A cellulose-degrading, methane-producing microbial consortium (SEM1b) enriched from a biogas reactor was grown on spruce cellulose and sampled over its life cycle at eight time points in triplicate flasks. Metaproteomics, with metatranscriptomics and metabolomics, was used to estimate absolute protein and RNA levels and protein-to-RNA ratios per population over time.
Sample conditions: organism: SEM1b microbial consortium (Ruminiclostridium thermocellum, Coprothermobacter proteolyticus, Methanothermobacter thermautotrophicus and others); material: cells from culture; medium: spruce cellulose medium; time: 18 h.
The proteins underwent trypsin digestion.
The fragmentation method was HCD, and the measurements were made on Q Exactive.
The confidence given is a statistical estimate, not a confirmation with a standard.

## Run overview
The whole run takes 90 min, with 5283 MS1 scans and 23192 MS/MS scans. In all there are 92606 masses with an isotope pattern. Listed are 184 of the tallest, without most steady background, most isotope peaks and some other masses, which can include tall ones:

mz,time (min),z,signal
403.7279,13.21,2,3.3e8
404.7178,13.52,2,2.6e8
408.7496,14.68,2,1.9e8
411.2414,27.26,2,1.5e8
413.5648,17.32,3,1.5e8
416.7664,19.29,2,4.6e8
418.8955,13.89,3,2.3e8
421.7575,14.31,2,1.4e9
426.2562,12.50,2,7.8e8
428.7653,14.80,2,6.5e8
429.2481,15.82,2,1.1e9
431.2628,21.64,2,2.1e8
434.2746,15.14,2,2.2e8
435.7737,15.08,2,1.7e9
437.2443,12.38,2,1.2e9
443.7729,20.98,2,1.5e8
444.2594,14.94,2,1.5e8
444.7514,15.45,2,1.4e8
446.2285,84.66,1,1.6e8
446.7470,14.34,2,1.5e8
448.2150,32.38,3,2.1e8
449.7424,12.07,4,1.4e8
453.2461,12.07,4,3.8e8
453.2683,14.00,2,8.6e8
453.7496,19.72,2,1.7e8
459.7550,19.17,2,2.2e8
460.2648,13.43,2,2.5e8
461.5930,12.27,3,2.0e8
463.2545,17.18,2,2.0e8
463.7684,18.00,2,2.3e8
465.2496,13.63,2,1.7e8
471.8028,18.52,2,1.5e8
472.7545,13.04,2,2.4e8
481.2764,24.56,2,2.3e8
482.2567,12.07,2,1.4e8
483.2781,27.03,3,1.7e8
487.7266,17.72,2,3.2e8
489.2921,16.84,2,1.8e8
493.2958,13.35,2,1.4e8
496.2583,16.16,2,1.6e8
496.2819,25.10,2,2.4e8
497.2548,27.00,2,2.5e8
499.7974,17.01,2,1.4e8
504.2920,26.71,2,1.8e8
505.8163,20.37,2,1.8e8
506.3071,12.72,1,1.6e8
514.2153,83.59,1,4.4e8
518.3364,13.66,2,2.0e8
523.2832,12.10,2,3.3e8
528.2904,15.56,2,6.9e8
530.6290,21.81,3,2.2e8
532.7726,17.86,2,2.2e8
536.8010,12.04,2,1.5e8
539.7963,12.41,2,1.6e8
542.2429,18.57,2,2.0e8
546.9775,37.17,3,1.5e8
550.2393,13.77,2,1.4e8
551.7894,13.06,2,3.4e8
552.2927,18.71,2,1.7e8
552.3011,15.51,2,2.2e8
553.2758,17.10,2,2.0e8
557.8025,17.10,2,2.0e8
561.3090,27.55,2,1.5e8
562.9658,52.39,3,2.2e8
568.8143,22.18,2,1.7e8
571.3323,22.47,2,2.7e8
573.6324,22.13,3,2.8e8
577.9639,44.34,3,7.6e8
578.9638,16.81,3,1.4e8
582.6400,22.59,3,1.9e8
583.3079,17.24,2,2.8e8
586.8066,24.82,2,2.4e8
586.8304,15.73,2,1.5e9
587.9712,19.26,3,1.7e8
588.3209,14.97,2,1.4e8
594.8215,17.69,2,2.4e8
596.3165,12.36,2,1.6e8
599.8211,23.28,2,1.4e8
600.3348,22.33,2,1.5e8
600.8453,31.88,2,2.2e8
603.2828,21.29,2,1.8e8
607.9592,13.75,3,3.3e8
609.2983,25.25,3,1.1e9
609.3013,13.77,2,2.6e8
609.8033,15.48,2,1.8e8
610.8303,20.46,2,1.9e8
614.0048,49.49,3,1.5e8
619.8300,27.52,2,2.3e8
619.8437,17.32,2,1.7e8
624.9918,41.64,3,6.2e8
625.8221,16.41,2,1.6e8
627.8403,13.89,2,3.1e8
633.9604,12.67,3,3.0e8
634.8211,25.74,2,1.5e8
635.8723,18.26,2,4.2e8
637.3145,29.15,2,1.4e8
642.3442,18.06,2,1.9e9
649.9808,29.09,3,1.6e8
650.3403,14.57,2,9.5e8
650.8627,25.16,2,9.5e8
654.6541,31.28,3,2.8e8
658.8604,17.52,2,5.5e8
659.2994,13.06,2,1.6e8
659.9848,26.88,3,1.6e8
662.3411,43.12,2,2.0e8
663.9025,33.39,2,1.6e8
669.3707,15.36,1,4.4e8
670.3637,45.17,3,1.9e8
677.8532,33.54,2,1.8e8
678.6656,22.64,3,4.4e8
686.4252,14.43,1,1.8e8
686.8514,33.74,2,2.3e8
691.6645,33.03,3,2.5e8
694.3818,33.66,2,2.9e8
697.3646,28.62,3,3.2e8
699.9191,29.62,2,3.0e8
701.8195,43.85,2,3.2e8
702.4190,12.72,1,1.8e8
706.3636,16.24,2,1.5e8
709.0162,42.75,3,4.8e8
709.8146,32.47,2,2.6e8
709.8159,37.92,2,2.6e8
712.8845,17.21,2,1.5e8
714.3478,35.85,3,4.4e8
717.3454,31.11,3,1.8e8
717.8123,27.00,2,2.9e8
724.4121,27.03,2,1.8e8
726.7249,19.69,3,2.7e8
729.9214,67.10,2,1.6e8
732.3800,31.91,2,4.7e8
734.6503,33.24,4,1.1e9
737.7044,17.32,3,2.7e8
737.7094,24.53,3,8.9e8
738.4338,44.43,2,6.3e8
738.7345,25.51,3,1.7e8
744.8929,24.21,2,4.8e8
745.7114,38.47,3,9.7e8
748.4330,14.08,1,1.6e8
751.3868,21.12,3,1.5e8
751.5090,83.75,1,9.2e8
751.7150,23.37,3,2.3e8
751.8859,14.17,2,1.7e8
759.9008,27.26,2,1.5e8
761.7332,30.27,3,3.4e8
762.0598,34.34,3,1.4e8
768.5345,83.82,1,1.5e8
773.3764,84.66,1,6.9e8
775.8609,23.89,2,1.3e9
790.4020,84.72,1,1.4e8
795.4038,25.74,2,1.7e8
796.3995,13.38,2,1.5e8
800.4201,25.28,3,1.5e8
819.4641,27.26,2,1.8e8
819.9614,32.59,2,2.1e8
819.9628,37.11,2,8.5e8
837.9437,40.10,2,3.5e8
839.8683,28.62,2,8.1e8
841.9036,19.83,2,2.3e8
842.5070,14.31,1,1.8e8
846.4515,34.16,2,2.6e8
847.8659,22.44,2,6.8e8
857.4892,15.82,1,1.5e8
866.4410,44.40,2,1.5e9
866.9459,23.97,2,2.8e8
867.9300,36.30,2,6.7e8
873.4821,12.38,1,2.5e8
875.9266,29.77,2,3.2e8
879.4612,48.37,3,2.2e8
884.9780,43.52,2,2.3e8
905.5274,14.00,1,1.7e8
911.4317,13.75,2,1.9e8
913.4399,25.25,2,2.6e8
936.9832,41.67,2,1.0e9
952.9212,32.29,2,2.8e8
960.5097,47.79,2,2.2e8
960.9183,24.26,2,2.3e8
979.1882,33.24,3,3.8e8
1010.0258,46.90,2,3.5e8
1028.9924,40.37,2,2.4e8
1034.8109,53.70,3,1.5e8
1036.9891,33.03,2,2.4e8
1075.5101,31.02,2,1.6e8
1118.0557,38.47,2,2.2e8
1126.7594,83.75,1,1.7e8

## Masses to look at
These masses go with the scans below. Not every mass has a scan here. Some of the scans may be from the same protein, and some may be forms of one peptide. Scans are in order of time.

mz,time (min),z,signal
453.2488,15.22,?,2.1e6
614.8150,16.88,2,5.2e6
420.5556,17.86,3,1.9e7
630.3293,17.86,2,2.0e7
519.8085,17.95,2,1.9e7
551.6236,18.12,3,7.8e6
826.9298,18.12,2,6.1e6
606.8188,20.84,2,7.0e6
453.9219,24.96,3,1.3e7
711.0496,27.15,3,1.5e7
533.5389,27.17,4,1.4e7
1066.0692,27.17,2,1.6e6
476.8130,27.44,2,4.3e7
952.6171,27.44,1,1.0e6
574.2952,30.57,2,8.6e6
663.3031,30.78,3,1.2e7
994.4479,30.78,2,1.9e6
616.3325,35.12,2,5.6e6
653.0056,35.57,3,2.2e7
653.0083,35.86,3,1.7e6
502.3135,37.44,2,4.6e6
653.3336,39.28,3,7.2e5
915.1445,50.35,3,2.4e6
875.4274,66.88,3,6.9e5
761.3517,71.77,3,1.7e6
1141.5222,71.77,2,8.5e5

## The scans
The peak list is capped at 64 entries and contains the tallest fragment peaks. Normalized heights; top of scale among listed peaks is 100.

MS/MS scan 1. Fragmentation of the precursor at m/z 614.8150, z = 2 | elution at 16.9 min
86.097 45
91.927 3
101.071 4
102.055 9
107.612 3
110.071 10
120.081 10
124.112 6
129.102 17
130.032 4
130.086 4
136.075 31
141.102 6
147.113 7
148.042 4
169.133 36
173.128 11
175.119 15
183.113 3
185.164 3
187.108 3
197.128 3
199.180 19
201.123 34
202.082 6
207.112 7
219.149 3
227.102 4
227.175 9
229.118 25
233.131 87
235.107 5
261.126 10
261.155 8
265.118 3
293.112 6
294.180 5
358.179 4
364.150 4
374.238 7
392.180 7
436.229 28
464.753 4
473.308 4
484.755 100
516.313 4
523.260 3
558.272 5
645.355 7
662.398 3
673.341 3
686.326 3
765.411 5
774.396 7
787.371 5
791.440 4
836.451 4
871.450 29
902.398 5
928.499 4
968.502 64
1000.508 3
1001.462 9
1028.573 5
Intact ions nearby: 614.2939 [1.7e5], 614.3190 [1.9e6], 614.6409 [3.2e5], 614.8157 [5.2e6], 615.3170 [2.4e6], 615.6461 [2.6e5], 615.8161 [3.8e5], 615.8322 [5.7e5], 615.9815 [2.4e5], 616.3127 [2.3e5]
Proposed peptide: M[Oxidation]LPPEELLDR
Match confidence: 99%
Assigned peaks:
86.10 Imm-L/I
102.06 Imm-E
175.12 y1
197.13 b2-CH4SO
201.12 int. LD-CO
227.10 int. PE
229.12 int. LD
233.13 a2
261.13 b2
294.18 b3-CH4SO
358.18 b3
436.23 y7²⁺
484.76 y8²⁺
516.31 y4
645.36 y5
774.40 y6
871.45 y7
968.50 y8
Probably mixed in: IIVDTYGGYAR, 2+, precursor 614.32. Ions: b2 227.18, y5 523.26, y6 686.33, y7 787.37, y8 902.40, y9 1001.46

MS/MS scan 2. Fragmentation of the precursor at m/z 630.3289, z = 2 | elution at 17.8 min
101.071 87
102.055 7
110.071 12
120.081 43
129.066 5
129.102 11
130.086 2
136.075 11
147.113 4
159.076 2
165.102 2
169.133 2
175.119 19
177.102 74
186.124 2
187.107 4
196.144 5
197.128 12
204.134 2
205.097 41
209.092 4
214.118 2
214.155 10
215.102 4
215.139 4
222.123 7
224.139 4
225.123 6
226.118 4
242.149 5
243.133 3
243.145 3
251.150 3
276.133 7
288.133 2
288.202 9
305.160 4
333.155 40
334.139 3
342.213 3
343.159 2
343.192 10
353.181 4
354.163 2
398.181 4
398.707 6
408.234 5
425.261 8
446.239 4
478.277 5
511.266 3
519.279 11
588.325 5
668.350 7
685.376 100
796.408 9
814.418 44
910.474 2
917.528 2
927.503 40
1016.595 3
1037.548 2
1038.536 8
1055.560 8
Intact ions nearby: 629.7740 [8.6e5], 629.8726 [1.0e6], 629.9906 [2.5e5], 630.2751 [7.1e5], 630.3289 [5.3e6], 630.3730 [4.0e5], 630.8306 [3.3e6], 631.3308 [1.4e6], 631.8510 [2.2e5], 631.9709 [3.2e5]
Proposed peptide: GFQIEPYHLR
Match confidence: 99%
Assigned peaks:
101.07 Imm-Q
102.06 Imm-E
110.07 Imm-H
120.08 Imm-F
136.08 Imm-Y
175.12 y1
177.10 a2
205.10 b2
214.16 int. QI-CO
215.14 int. IE-CO
225.12 int. IE-H2O
242.15 int. QI
243.13 int. IE
251.15 int. HL
276.13 int. FQ
288.20 y2
305.16 a3
333.16 b3
343.19 y5²⁺
398.18 int. PYH
398.71 y6-H2O²⁺
408.23 y3-NH3
425.26 y3
446.24 b4
511.27 int. PYHL
519.28 y8-H2O²⁺
588.33 y4
668.35 y5-NH3
685.38 y5
796.41 y6-H2O
814.42 y6
910.47 y7-NH3
927.50 y7
1037.55 y8-H2O
1038.54 y8-NH3
1055.56 y8

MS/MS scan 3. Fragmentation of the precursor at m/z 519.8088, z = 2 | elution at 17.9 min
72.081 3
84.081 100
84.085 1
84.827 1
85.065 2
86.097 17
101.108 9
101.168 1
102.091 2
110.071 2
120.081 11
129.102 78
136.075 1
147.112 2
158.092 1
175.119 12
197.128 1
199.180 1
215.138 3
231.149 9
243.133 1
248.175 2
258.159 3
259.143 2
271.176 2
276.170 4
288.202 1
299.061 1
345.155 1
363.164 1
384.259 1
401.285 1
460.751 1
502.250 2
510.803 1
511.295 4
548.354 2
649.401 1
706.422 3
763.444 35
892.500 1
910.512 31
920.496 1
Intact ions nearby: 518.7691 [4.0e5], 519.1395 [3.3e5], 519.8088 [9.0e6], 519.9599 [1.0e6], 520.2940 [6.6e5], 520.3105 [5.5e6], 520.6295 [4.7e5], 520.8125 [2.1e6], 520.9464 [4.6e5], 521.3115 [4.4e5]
Proposed peptide: KFGGTFLLR
Match confidence: 99%
Assigned peaks:
84.08 Imm-K-NH3
86.10 Imm-L/I
101.11 a1
120.08 Imm-F
158.09 y1-NH3
175.12 y1
248.18 a2
258.16 b2-H2O
259.14 b2-NH3
271.18 y2-NH3
276.17 b2
288.20 y2
363.16 int. FGGT
384.26 y3-NH3
401.29 y3
510.80 precursor-H2O²⁺
511.30 precursor-NH3²⁺
548.35 y4
649.40 y5
706.42 y6
763.44 y7
892.50 y8-H2O
910.51 y8

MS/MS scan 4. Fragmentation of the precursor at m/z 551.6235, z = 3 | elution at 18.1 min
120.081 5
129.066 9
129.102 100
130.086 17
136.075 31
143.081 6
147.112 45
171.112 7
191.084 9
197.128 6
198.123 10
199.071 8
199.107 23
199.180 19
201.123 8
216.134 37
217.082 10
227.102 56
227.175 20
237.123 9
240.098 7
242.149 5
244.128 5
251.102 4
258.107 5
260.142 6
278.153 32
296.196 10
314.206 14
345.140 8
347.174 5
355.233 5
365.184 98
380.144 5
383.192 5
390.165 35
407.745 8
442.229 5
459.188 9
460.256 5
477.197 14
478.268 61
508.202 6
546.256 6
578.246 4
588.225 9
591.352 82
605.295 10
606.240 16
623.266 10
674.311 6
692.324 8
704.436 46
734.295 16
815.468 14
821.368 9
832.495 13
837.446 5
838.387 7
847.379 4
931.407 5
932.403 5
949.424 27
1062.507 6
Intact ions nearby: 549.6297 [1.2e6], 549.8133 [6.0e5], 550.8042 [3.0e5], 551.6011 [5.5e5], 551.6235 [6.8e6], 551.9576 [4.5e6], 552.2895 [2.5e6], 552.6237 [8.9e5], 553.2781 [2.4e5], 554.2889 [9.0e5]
Proposed peptide: SKPEYSEQILISMK
Match confidence: 99%
Assigned peaks:
129.10 y1-H2O
130.09 y1-NH3
136.08 Imm-Y
147.11 y1
198.12 b2-H2O
199.07 int. SE-H2O
199.11 b2-NH3
199.18 int. IL-CO
201.12 int. IS
216.13 b2
217.08 int. SE
227.10 int. PE
227.18 int. IL
240.10 int. EQ-H2O
242.15 int. QI
251.10 int. YS
258.11 int. EQ
260.14 y2-H2O
278.15 y2
296.20 int. LIS-H2O
314.21 int. LIS
345.14 int. SEQ
347.17 y3-H2O
355.23 int. QIL
365.18 y3
380.14 int. EYS
390.17 int. PEY
407.75 y7-H2O²⁺
442.23 b4
460.26 y4-H2O
477.20 int. PEYS
478.27 y4
508.20 int. YSEQ
591.35 y5
605.30 b5
606.24 int. PEYSE
674.31 b6-H2O
692.32 b6
704.44 y6
734.30 int. PEYSEQ
815.47 y7-NH3
821.37 b7
832.50 y7
931.41 b8-H2O
932.40 b8-NH3
949.42 b8
1062.51 b9

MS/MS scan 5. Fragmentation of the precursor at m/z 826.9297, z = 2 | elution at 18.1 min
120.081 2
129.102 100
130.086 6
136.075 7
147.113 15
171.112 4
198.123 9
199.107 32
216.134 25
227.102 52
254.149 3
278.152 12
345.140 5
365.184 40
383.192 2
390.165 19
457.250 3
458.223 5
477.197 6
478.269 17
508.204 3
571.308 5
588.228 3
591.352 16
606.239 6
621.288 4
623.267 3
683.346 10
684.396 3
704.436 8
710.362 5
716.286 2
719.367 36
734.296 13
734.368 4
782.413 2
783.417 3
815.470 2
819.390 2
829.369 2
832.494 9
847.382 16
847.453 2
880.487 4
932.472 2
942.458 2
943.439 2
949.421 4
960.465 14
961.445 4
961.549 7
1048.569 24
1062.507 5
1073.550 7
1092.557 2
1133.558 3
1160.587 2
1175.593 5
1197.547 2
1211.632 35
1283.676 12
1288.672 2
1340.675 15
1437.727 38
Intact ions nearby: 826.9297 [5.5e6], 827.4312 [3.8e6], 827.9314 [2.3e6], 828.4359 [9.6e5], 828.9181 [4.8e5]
Same neutral mass as scan 4, in a different charge state and at about the same time. Shared peaks include scan 4's b9, y1, y2, y3, y4, y5, y6 and y7.
Proposed peptide: SKPEYSEQILISMK
Match confidence: 99%
Assigned peaks:
129.10 y1-H2O
130.09 y1-NH3
136.08 Imm-Y
147.11 y1
198.12 b2-H2O
199.11 b2-NH3
216.13 b2
227.10 int. PE
278.15 y2
345.14 int. SEQ
365.18 y3
390.17 int. PEY
458.22 int. SEQI
477.20 int. PEYS
478.27 y4
508.20 int. YSEQ
591.35 y5
606.24 int. PEYSE
704.44 y6
710.36 y12-H2O²⁺
719.37 y12²⁺
734.30 int. PEYSEQ
783.42 y13²⁺
815.47 y7-NH3
832.49 y7
949.42 b8
1048.57 y9
1062.51 b9
1175.59 b10
1211.63 y10
1288.67 b11
1340.68 y11
1437.73 y12

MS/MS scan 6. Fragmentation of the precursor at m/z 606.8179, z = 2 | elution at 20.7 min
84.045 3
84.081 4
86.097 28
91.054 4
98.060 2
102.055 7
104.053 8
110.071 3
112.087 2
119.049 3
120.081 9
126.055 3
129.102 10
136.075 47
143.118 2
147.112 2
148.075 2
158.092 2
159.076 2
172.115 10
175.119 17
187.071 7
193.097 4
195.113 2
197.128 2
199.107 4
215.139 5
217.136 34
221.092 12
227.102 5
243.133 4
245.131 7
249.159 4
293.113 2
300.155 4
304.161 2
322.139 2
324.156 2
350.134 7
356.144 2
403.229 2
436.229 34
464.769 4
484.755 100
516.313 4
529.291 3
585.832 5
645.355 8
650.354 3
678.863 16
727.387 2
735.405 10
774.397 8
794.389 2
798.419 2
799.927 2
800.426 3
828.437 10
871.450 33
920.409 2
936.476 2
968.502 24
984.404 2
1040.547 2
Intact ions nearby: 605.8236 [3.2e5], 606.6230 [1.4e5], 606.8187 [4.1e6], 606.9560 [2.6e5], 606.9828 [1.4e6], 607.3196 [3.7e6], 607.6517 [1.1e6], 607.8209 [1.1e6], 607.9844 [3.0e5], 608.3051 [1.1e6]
Against scan 1, the neutral mass is about 15.99 Da lighter. Shared peaks include that scan's y1, y4, y5, y6, y7, y7²⁺, y8 and y8²⁺. Moved by the same mass: scan 1's b2 to 245.13.
Proposed peptide: MLPPEELLDR
Match confidence: 99%
Assigned peaks:
84.05 Imm-E-H2O
86.10 Imm-L/I
102.06 Imm-E
104.05 Imm-M
112.09 Imm-R-NH3
158.09 y1-NH3
175.12 y1
195.11 int. PP
199.11 int. PE-CO
215.14 int. EL-CO
217.14 a2
227.10 int. PE
243.13 int. EL
245.13 b2
324.16 int. PPE
356.14 int. PEE
403.23 y3
436.23 y7²⁺
484.76 y8²⁺
516.31 y4
645.36 y5
774.40 y6
871.45 y7
968.50 y8

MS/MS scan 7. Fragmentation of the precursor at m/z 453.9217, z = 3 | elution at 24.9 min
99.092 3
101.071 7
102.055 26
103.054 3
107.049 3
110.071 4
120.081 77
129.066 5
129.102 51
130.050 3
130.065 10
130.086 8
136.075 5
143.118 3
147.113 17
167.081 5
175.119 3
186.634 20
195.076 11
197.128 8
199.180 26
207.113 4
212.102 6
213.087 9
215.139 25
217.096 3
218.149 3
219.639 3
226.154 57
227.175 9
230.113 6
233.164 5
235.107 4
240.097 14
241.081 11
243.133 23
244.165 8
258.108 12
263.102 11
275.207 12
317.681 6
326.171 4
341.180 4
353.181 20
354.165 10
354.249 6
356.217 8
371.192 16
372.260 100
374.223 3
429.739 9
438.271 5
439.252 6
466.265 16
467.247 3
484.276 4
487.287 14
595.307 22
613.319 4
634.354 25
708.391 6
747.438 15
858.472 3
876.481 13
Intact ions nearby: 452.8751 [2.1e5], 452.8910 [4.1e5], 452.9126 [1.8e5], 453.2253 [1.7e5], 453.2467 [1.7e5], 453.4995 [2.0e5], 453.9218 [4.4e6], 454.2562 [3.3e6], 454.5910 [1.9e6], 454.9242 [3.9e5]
Proposed peptide: no peptide assigned

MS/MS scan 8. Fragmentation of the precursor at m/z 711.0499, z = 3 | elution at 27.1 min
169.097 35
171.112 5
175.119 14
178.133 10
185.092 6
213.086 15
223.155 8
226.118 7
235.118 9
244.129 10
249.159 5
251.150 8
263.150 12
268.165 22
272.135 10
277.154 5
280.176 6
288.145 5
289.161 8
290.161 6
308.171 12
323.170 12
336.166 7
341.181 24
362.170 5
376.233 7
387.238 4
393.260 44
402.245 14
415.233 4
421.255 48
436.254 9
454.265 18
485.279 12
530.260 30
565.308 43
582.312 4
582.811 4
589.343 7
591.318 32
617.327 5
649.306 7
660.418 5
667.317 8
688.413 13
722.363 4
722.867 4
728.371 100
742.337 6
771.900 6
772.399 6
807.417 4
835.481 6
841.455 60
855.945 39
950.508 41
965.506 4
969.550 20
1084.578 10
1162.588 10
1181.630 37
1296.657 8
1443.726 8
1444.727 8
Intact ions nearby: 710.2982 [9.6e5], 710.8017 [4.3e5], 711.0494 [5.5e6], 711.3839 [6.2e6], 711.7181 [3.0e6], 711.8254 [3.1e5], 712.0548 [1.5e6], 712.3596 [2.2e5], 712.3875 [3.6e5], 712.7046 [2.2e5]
Proposed peptide: IGLHPAVFDPDKLYYINR
Match confidence: 98%
Assigned peaks:
169.10 int. PA
171.11 b2
175.12 y1
185.09 int. DP-CO
213.09 int. DP
223.16 int. LH-CO
235.12 int. HP
244.13 int. DK
249.16 int. LY-CO
251.15 int. LH
268.17 int. PAV
272.14 y2-NH3
277.15 int. LY
289.16 y2
308.17 int. GLH
341.18 int. PDK
362.17 int. VFD
393.26 a4
402.25 y3
415.23 int. PAVF
421.26 b4
454.27 int. PDKL
485.28 y7²⁺
530.26 int. PAVFD
565.31 y4
582.31 y9-H2O²⁺
582.81 y9-H2O²⁺ 13C
589.34 b6
591.32 y9²⁺
617.33 int. PDKLY
660.42 a7
688.41 b7
722.36 y11²⁺
722.87 y11²⁺ 13C
728.37 y5
771.90 y12²⁺
772.40 y12²⁺ 13C
807.42 y13²⁺
835.48 b8
841.46 y6
855.95 y14²⁺
950.51 b9
969.55 y7
1084.58 y8
1162.59 b11
1181.63 y9
1296.66 y10
1443.73 y11
1444.73 y11 13C

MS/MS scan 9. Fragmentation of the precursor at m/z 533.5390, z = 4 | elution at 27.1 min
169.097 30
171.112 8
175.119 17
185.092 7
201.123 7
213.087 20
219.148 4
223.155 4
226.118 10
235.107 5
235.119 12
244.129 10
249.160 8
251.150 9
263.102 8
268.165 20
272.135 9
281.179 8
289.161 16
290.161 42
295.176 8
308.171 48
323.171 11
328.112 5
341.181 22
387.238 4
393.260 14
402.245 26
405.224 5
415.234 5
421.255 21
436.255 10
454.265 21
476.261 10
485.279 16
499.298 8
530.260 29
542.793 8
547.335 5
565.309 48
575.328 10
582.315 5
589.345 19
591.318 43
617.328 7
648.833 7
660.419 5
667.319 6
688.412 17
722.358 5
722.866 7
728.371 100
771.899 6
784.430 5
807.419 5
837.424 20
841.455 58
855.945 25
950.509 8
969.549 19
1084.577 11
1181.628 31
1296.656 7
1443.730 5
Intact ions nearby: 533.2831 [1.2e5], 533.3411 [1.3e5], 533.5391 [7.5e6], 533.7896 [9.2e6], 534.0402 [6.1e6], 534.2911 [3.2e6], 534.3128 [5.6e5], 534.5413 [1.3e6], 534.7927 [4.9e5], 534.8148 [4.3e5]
The same neutral mass as scan 8, in a different charge state and at about the same time. Shared peaks include that scan's y8, y9, y9²⁺, y10, y11, y12²⁺, y13²⁺ and y14²⁺.
Proposed peptide: IGLHPAVFDPDKLYYINR
Match confidence: 95%
Assigned peaks:
169.10 int. PA
171.11 b2
175.12 y1
185.09 int. DP-CO
213.09 int. DP
223.16 int. LH-CO
235.11 int. FD-CO
235.12 int. HP
244.13 int. DK
251.15 int. LH
263.10 int. FD
268.17 int. PAV
272.14 y2-NH3
289.16 y2
295.18 b6²⁺
308.17 int. GLH
328.11 int. DPD
341.18 int. PDK
393.26 a4
402.25 y3
405.22 int. GLHP
415.23 int. PAVF
421.26 b4
454.27 int. PDKL
485.28 y7²⁺
530.26 int. PAVFD
542.79 y8²⁺
565.31 y4
582.32 y9-H2O²⁺
589.35 b6
591.32 y9²⁺
617.33 int. PDKLY
648.83 y10²⁺
660.42 a7
688.41 b7
728.37 y5
771.90 y12²⁺
807.42 y13²⁺
841.46 y6
855.95 y14²⁺
950.51 b9
969.55 y7
1084.58 y8
1181.63 y9
1296.66 y10
1443.73 y11

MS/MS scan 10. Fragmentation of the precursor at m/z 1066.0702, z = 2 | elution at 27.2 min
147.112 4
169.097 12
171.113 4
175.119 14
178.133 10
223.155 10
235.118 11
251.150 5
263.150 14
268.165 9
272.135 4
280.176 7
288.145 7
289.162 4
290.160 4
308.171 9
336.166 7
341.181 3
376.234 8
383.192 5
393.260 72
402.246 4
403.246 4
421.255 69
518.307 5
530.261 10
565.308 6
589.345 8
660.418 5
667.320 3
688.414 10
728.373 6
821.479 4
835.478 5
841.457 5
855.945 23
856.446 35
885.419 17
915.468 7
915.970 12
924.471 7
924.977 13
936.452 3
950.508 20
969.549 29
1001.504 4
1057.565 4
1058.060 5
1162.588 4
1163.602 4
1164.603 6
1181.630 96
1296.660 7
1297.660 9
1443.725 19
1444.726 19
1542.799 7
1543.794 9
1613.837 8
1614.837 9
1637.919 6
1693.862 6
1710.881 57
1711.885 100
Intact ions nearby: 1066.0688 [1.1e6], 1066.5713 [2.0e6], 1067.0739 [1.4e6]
The same neutral mass as scan 9, at another charge and at about the same time. Recurring here: that scan's y4, y5, y6, y7, y9, y10, y11 and y14²⁺.
Proposed peptide: IGLHPAVFDPDKLYYINR
Match confidence: 99%
Assigned peaks:
169.10 int. PA
171.11 b2
175.12 y1
223.16 int. LH-CO
235.12 int. HP
251.15 int. LH
268.17 int. PAV
272.14 y2-NH3
289.16 y2
308.17 int. GLH
341.18 int. PDK
393.26 a4
402.25 y3
403.25 b4-H2O
421.26 b4
518.31 b5
530.26 int. PAVFD
565.31 y4
589.35 b6
660.42 a7
688.41 b7
728.37 y5
835.48 b8
841.46 y6
855.95 y14²⁺
856.45 b15-H2O²⁺
915.47 y15-H2O²⁺
915.97 y15-H2O²⁺ 13C
924.47 y15²⁺
924.98 y15²⁺ 13C
950.51 b9
969.55 y7
1057.57 precursor-NH3²⁺
1058.06 precursor-NH3²⁺ 13C
1162.59 b11
1164.60 y9-NH3
1181.63 y9
1296.66 y10
1297.66 y10 13C
1443.73 y11
1444.73 y11 13C
1542.80 y12
1543.79 y12 13C
1613.84 y13
1614.84 y13 13C
1693.86 y14-NH3
1710.88 y14
1711.89 b15-H2O

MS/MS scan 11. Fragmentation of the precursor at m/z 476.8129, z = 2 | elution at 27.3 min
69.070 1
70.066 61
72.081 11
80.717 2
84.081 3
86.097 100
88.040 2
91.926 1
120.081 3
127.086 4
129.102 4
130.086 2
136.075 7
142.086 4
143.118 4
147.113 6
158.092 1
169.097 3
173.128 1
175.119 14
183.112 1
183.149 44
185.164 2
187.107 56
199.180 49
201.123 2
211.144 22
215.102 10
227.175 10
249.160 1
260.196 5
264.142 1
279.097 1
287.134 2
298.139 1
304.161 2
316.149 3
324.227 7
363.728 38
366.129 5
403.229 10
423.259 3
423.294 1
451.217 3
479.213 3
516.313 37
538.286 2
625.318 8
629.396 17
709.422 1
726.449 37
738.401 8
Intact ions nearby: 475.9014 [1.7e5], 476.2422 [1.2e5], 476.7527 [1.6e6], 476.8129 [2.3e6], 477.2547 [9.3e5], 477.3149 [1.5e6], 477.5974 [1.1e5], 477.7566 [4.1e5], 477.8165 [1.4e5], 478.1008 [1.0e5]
Proposed peptide: LIPLLVER
Match confidence: 99%
Assigned peaks:
70.07 Imm-P
72.08 Imm-V
86.10 Imm-L/I
158.09 y1-NH3
175.12 y1
183.15 int. IP-CO
199.18 a2
211.14 int. IP
227.18 b2
287.13 y2-NH3
304.16 y2
324.23 b3
363.73 y6²⁺
403.23 y3
423.29 int. PLLV
516.31 y4
629.40 y5
709.42 y6-NH3
726.45 y6

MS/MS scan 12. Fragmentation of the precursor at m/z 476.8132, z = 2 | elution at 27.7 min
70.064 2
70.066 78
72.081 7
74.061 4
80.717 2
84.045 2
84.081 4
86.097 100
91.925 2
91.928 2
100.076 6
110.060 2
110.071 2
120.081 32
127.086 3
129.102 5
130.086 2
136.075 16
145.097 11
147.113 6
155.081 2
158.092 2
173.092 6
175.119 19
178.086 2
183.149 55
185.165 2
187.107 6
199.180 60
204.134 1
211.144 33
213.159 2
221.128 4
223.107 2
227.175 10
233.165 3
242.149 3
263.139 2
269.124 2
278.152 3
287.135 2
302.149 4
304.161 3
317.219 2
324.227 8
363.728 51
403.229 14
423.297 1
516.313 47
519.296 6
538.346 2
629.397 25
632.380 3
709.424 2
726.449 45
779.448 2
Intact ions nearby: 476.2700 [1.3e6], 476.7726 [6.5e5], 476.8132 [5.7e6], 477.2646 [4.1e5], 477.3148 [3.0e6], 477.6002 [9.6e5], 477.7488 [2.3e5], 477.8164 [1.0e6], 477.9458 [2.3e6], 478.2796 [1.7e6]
Same precursor as scan 11 and at about the same time. The peaks in common include that scan's b3, y1, y2, y3, y4, y5, y6 and y6²⁺.
Proposed peptide: LIPLLVER
Match confidence: 99%
Assigned peaks:
70.07 Imm-P
72.08 Imm-V
84.05 Imm-E-H2O
86.10 Imm-L/I
158.09 y1-NH3
175.12 y1
183.15 int. IP-CO
185.17 int. LV-CO
199.18 a2
211.14 int. IP
213.16 int. LV
227.18 b2
287.14 y2-NH3
304.16 y2
324.23 b3
363.73 y6²⁺
403.23 y3
423.30 int. PLLV
516.31 y4
629.40 y5
709.42 y6-NH3
726.45 y6

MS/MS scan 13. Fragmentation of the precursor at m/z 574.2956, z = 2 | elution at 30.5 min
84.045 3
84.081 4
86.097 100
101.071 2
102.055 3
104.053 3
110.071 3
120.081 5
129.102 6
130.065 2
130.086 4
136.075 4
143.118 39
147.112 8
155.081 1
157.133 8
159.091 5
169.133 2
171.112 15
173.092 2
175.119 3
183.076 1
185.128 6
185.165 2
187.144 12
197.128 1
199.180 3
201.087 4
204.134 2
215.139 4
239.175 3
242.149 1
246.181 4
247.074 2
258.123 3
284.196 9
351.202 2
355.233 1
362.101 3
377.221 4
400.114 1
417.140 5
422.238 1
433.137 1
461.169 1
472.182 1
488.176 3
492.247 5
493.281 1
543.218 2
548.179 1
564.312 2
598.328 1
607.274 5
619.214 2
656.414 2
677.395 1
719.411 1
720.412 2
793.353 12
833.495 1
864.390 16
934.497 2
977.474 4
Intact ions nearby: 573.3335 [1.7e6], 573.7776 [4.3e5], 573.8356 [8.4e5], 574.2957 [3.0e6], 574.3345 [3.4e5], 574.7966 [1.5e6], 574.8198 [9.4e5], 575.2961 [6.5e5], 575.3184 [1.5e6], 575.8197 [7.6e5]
Proposed peptide: GIIAWDDMVK
Match confidence: 99%
Assigned peaks:
84.08 Imm-K-NH3
86.10 Imm-L/I
104.05 Imm-M
129.10 y1-H2O
130.09 y1-NH3
143.12 a2
147.11 y1
157.13 int. IA-CO
159.09 Imm-W
171.11 b2
185.13 int. IA
246.18 y2
247.07 int. DM
258.12 int. AW
284.20 b3
355.23 b4
362.10 int. DDM
377.22 y3
417.14 int. WDD
461.17 int. DDMV
488.18 int. AWDD
492.25 y4
548.18 int. WDDM
607.27 y5
793.35 y6
864.39 y7
977.47 y8

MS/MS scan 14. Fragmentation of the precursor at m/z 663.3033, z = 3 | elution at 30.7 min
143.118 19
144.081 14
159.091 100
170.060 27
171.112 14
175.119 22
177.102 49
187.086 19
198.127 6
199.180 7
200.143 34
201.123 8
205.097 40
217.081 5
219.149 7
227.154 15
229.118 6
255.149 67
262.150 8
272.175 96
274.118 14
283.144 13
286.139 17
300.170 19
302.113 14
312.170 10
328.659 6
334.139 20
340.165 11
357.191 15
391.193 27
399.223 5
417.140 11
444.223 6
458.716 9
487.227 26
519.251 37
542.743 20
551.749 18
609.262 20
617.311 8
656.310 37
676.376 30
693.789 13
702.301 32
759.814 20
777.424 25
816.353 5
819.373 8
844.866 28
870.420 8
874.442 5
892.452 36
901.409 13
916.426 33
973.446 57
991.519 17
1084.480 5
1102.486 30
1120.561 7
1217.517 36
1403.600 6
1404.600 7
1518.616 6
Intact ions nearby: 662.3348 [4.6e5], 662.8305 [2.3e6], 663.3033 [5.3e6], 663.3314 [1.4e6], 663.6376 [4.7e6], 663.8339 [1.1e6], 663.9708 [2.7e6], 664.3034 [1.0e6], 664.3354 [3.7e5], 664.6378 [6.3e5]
Proposed peptide: WLGLDWDEGPYHQSER
Match confidence: 99%
Assigned peaks:
143.12 int. LG-CO
159.09 Imm-W
171.11 int. LG
175.12 y1
201.12 int. LD-CO
217.08 int. SE
229.12 int. LD
272.18 a2
274.12 int. DW-CO
286.14 int. GLD
300.17 b2
302.11 int. DW
328.66 y5²⁺
357.19 b3
391.19 y3
399.22 int. LGLD
417.14 int. DWD
458.72 y7²⁺
487.23 y8²⁺
519.25 y4
542.74 y9-H2O²⁺
551.75 y9²⁺
609.26 y10²⁺
656.31 y5
693.79 y11-NH3²⁺
702.30 y11²⁺
759.81 y12²⁺
816.35 y13²⁺
819.37 y6
844.87 y14²⁺
901.41 y15²⁺
916.43 y7
973.45 y8
1084.48 y9-H2O
1102.49 y9
1217.52 y10
1403.60 y11
1404.60 y11 13C
1518.62 y12

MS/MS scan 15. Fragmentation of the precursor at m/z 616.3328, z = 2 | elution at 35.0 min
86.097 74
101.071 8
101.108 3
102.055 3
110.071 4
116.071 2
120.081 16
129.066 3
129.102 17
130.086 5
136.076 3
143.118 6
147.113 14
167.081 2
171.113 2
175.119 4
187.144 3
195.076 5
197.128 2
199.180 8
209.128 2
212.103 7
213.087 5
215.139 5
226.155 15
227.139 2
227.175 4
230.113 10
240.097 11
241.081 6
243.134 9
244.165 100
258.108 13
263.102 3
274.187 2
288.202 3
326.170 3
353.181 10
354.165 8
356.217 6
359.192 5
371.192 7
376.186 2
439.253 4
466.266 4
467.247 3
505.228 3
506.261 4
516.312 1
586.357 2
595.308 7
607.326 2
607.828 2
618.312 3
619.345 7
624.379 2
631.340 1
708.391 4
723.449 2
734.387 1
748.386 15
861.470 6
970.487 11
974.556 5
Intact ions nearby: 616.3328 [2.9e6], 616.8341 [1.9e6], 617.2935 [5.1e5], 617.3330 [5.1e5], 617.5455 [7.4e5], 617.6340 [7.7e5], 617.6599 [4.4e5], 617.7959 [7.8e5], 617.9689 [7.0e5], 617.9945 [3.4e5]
Proposed peptide: not identified

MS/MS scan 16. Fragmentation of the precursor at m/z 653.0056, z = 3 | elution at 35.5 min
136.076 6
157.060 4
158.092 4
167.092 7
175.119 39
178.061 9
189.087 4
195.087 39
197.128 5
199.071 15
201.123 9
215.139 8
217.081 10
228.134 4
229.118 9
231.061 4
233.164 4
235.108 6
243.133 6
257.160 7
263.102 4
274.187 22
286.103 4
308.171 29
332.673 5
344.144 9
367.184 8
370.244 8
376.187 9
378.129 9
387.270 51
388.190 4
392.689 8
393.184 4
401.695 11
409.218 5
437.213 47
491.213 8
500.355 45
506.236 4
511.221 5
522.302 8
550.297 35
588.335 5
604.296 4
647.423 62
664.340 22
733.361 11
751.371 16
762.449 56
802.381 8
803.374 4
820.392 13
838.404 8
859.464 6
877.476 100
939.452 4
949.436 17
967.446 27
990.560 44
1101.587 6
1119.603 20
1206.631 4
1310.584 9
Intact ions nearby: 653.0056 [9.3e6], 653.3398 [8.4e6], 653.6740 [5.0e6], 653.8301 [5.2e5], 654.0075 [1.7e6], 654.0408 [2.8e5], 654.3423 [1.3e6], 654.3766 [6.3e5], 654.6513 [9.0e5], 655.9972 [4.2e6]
Proposed peptide: GHIEINSSELDDFILVR
Match confidence: 99%
Assigned peaks:
158.09 y1-NH3
167.09 a2
175.12 y1
189.09 int. SE-CO
195.09 b2
199.07 int. SE-H2O
201.12 int. LD-CO
215.14 int. IE-CO
217.08 int. SE
228.13 int. IN
229.12 int. LD
231.06 int. DD
235.11 int. DF-CO
243.13 int. IE
257.16 y2-NH3
263.10 int. DF
274.19 y2
308.17 b3
332.67 b6²⁺
344.14 int. LDD
367.18 b7-H2O²⁺
370.24 y3-NH3
376.19 b7²⁺
378.13 int. DDF
387.27 y3
409.22 a4
437.21 b4
491.21 int. LDDF
500.36 y4
522.30 a5
550.30 b5
647.42 y5
664.34 b6
733.36 b7-H2O
751.37 b7
762.45 y6
820.39 b8-H2O
838.40 b8
859.46 y7-H2O
877.48 y7
939.45 a9
949.44 b9-H2O
967.45 b9
990.56 y8
1101.59 y9-H2O
1119.60 y9
1206.63 y10
1310.58 b12

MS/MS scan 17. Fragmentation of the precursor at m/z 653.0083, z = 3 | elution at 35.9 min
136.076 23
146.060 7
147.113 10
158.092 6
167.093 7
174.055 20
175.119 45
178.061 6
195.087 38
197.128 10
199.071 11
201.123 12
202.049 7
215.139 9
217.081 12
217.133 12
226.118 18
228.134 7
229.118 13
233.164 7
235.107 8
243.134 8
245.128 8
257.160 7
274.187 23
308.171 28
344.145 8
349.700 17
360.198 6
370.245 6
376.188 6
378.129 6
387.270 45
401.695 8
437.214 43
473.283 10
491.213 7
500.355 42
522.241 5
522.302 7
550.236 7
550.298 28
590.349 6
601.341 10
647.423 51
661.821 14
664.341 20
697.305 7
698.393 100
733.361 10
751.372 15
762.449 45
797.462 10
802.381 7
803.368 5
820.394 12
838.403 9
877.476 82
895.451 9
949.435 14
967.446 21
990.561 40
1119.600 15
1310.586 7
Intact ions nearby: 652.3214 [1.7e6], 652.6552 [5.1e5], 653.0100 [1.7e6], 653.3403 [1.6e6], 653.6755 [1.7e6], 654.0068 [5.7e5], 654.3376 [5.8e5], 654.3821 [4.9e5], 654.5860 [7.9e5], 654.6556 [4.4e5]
Same precursor as scan 16 and at about the same time. Shared peaks include scan 16's y2, y3, y4, y5, y6, y7, y8 and y9.
Proposed peptide: GHIEINSSELDDFILVR
Match confidence: 99%
Assigned peaks:
158.09 y1-NH3
167.09 a2
175.12 y1
195.09 b2
199.07 int. SE-H2O
201.12 int. LD-CO
215.14 int. IE-CO
217.08 int. SE
228.13 int. IN
229.12 int. LD
243.13 int. IE
257.16 y2-NH3
274.19 y2
308.17 b3
344.15 int. LDD
370.25 y3-NH3
376.19 b7²⁺
378.13 int. DDF
387.27 y3
437.21 b4
491.21 int. LDDF
500.36 y4
522.30 a5
550.30 b5
647.42 y5
664.34 b6
733.36 b7-H2O
751.37 b7
762.45 y6
820.39 b8-H2O
838.40 b8
877.48 y7
949.44 b9-H2O
967.45 b9
990.56 y8
1119.60 y9
1310.59 b12

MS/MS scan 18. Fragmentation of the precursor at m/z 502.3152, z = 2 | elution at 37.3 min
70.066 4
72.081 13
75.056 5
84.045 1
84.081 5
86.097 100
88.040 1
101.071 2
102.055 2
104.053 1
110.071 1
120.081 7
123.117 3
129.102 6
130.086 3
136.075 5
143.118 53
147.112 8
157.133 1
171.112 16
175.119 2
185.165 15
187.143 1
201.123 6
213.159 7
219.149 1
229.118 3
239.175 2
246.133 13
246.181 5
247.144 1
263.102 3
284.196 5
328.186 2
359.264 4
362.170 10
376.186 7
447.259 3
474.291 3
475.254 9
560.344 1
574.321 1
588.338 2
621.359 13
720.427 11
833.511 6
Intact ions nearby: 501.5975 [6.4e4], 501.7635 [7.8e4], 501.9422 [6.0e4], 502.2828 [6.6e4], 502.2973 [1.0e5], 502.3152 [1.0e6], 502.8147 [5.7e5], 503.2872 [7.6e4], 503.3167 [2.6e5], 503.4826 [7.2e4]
Proposed peptide: GIIVFDLVK
Match confidence: 98%
Assigned peaks:
72.08 Imm-V
84.08 Imm-K-NH3
86.10 Imm-L/I
88.04 Imm-D
120.08 Imm-F
129.10 y1-H2O
130.09 y1-NH3
143.12 a2
147.11 y1
171.11 b2
185.17 int. IV-CO
201.12 int. DL-CO
213.16 int. IV
219.15 int. VF-CO
229.12 int. DL
246.18 y2
247.14 int. VF
263.10 int. FD
284.20 b3
328.19 int. DLV
359.26 y3
362.17 int. VFD
376.19 int. FDL
474.29 y4
475.25 int. IVFD
621.36 y5
720.43 y6
833.51 y7

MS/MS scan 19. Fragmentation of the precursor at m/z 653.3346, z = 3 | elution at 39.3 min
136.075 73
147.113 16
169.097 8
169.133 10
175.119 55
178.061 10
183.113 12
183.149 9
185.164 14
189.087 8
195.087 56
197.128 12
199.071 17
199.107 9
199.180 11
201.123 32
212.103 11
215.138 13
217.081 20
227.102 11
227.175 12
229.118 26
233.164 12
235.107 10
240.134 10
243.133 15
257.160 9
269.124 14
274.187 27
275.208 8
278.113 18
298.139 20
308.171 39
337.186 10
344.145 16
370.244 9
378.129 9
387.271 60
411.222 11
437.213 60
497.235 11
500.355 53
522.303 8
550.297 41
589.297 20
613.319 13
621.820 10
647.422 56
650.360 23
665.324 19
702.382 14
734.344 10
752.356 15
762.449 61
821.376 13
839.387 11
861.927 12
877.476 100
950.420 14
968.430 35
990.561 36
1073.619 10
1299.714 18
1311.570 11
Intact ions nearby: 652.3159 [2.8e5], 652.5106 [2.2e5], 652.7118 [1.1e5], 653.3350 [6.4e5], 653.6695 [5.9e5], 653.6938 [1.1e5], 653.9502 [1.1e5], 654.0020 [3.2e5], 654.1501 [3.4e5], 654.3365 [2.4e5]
Against scan 17, this peptide measures about 0.98 Da heavier. The peaks in common include scan 17's y1, y2, y3, y4, y5, y6, y7 and y8. Shifted by that mass: that scan's b6 to 665.32, b7 to 752.36, b8 to 839.39, b9 to 968.43, b12 to 1311.57.
Proposed peptide: GHIEIN[Deamidated]SSELDDFILVR
Match confidence: 99%
Assigned peaks:
175.12 y1
189.09 int. SE-CO
195.09 b2
199.07 int. SE-H2O
199.18 int. IL-CO
201.12 int. IN[Deamidated]-CO
215.14 int. IE-CO
217.08 int. SE
227.18 int. IL
229.12 int. IN[Deamidated]
243.13 int. IE
257.16 y2-NH3
274.19 y2
308.17 b3
344.15 int. LDD
370.24 y3-NH3
378.13 int. DDF
387.27 y3
437.21 b4
500.36 y4
522.30 a5
550.30 b5
647.42 y5
665.32 b6
734.34 b7-H2O
752.36 b7
762.45 y6
821.38 b8-H2O
839.39 b8
877.48 y7
950.42 b9-H2O
968.43 b9
990.56 y8
1311.57 b12

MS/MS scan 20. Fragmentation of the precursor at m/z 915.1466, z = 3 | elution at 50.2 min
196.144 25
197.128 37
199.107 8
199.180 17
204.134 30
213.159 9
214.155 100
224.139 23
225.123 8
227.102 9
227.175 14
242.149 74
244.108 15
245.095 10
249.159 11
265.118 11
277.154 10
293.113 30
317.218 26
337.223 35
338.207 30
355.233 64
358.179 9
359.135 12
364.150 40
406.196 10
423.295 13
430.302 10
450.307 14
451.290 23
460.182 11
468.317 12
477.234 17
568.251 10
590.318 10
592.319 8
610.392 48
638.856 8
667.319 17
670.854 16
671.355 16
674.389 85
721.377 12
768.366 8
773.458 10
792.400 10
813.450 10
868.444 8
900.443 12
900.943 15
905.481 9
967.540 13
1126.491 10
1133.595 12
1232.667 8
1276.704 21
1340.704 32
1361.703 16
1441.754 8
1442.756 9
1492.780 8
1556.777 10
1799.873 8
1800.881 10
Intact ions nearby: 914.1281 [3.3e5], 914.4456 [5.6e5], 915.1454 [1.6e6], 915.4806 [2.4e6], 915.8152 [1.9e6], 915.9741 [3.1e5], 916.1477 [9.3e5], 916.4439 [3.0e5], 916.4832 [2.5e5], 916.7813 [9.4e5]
Proposed peptide: QILIYEALGWETPEFGHVPMILGK picked at isotope +2
Match confidence: 90%
Assigned peaks:
204.13 y2
214.16 a2
224.14 b2-H2O
225.12 b2-NH3
242.15 b2
317.22 y3
337.22 b3-H2O
338.21 b3-NH3
355.23 b3
364.15 int. YEA
406.20 int. IYE
430.30 y4
450.31 b4-H2O
451.29 b4-NH3
468.32 b4
477.23 int. IYEA
568.25 int. PEFGH
667.32 int. PEFGHV
813.45 b7-H2O

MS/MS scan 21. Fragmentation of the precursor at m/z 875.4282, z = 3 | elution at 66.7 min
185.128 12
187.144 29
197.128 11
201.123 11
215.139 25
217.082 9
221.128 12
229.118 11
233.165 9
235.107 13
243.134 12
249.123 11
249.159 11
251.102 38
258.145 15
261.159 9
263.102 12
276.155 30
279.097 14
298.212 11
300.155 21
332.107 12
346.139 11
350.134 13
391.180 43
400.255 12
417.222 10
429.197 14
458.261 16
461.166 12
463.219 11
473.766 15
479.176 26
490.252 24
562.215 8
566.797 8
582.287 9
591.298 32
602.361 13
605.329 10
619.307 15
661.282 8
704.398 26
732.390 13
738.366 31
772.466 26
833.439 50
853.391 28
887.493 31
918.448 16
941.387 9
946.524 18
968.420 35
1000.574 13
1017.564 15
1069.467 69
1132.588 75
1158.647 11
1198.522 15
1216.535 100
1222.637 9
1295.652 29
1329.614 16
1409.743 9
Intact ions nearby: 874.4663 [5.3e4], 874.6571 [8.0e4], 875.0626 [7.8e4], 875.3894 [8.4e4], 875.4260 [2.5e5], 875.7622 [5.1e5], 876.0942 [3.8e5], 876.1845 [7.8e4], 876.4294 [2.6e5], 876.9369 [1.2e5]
Proposed peptide: TLKDFVELADYIFTDDFTVDEK
Match confidence: 99%
Assigned peaks:
185.13 int. LA
187.14 a2
197.13 b2-H2O
201.12 int. TV
215.14 b2
217.08 int. TD
221.13 int. FT-CO
229.12 int. VE
233.17 int. IF-CO
235.11 int. DF-CO
243.13 int. EL
249.12 int. FT
251.10 int. DY-CO
258.15 y2-H2O
261.16 int. IF
263.10 int. DF
276.16 y2
279.10 int. DY
300.16 int. LAD
332.11 int. TDD
350.13 int. ADY
391.18 y3
417.22 b7²⁺
429.20 int. ELAD
458.26 b4
463.22 int. LADY
473.77 b8²⁺
479.18 int. FTDD
490.25 y4
566.80 b10²⁺
591.30 y5
605.33 b5
704.40 b6
738.37 y6
833.44 b7
853.39 y7
946.52 b8
968.42 y8
1017.56 b9
1069.47 y9
1132.59 b10
1198.52 y10-H2O
1216.54 y10
1295.65 b11
1329.61 y11

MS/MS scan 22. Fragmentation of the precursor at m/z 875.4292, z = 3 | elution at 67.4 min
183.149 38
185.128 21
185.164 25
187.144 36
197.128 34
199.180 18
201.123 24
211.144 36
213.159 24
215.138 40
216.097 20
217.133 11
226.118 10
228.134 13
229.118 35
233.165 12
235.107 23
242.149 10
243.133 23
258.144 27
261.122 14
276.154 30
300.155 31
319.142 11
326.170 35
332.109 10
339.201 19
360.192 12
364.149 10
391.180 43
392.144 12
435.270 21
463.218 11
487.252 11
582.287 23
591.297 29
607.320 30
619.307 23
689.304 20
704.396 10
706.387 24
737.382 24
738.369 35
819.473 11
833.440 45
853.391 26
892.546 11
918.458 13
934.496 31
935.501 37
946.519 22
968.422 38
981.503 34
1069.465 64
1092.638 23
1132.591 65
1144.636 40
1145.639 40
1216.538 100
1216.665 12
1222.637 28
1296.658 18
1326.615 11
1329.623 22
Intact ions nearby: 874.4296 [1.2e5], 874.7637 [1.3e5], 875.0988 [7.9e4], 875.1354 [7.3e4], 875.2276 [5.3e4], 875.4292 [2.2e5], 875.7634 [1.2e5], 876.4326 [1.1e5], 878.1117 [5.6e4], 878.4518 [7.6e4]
The same precursor as scan 21. Recurring here: scan 21's y3, y5, y6, y7, y8, y9, y10 and y11.
Proposed peptide: TLKDFVELADYIFTDDFTVDEK
Match confidence: 99%
Assigned peaks:
185.13 int. LA
187.14 a2
197.13 b2-H2O
201.12 int. TV
215.14 b2
229.12 int. VE
243.13 int. EL
258.14 y2-H2O
276.15 y2
300.16 int. LAD
332.11 int. TDD
364.15 int. FTD
391.18 y3
463.22 int. LADY
591.30 y5
704.40 b6
738.37 y6
833.44 b7
853.39 y7
946.52 b8
968.42 y8
1069.47 y9
1132.59 b10
1216.54 y10
1329.62 y11

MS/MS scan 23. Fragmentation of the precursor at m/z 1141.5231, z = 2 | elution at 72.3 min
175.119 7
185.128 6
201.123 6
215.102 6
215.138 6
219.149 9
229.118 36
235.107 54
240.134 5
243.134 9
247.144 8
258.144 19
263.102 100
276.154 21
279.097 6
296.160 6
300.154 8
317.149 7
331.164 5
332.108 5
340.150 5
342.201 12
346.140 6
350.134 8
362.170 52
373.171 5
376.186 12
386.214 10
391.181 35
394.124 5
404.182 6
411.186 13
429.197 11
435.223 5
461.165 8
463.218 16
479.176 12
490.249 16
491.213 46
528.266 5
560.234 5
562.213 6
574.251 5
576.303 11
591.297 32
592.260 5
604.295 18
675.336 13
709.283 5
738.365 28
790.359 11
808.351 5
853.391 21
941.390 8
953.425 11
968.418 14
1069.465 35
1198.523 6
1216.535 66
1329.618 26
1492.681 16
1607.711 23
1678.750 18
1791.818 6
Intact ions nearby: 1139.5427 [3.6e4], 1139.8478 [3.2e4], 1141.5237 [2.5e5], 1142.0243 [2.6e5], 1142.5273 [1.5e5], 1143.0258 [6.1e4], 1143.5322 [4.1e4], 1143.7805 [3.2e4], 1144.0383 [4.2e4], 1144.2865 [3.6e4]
Relative to scan 21, the neutral mass is about 342.23 Da lighter. Recurring here: scan 21's y4, y5, y6, y7, y8, y9, y10 and y11. Moved by the same mass: that scan's b5 to 263.10 (b2 here), b6 to 362.17 (b3 here), b7 to 491.21 (b4 here), b8 to 604.30 (b5 here), b9 to 675.34 (b6 here).
Proposed peptide: DFVELADYIFTDDFTVDEK
Match confidence: 99%
Assigned peaks:
185.13 int. LA
201.12 int. TV
215.10 int. VD
215.14 int. EL-CO
219.15 int. FV-CO
229.12 int. VE
235.11 a2
243.13 int. EL
247.14 int. FV
258.14 y2-H2O
263.10 b2
276.15 y2
279.10 int. DY
300.15 int. LAD
332.11 int. TDD
342.20 int. VEL
350.13 int. ADY
362.17 b3
373.17 y3-H2O
376.19 int. FVE
391.18 y3
429.20 int. ELAD
463.22 a4
479.18 int. FTDD
490.25 y4
491.21 b4
576.30 a5
591.30 y5
604.30 b5
675.34 b6
738.37 y6
790.36 b7
853.39 y7
953.43 b8
968.42 y8
1069.47 y9
1198.52 y10-H2O
1216.54 y10
1329.62 y11
1492.68 y12
1607.71 y13
1678.75 y14
1791.82 y15

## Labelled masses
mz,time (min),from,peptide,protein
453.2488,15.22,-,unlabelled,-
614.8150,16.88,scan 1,M[Oxidation]LPPEELLDR,gltX
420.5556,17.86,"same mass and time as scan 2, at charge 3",GFQIEPYHLR,gltX
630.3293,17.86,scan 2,GFQIEPYHLR,gltX
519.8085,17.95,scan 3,KFGGTFLLR,gltX
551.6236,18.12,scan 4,SKPEYSEQILISMK,gltX
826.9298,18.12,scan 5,SKPEYSEQILISMK,gltX
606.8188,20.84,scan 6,MLPPEELLDR,gltX
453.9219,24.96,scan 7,unlabelled,-
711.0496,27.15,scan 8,IGLHPAVFDPDKLYYINR,gltX
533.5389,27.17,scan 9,IGLHPAVFDPDKLYYINR,gltX
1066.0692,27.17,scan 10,IGLHPAVFDPDKLYYINR,gltX
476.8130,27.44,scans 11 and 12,LIPLLVER,gltX
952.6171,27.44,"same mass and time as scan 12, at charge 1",LIPLLVER,gltX
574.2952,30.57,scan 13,GIIAWDDMVK,gltX
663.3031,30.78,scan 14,WLGLDWDEGPYHQSER,gltX
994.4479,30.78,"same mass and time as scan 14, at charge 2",WLGLDWDEGPYHQSER,gltX
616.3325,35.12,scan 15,unlabelled,-
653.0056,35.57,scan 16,GHIEINSSELDDFILVR,gltX
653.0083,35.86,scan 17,GHIEINSSELDDFILVR,gltX
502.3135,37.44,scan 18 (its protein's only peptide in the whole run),GIIVFDLVK,Succinyl-diaminopimelate desuccinylase (A0A1H3BFR9) (rests on one peptide)
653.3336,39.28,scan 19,GHIEIN[Deamidated]SSELDDFILVR,gltX
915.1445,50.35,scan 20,QILIYEALGWETPEFGHVPMILGK picked at isotope +2,gltX
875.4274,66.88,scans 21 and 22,TLKDFVELADYIFTDDFTVDEK,gltX
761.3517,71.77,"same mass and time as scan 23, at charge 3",DFVELADYIFTDDFTVDEK,gltX
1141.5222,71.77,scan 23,DFVELADYIFTDDFTVDEK,gltX

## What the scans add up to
- Scans 1, 2, 3, 4, 5, 6, 8, 9, 10, 11, 12, 13, 14, 16, 17, 19, 20, 21, 22 and 23: 12 peptides of Glutamate--tRNA ligase (gltX, B5Y7R0, Coprothermobacter proteolyticus). These scans cover residues 38-46, 55-84, 160-186, 222-245, 304-321, 326-335, 344-361 and 364-385 of its 467 residues.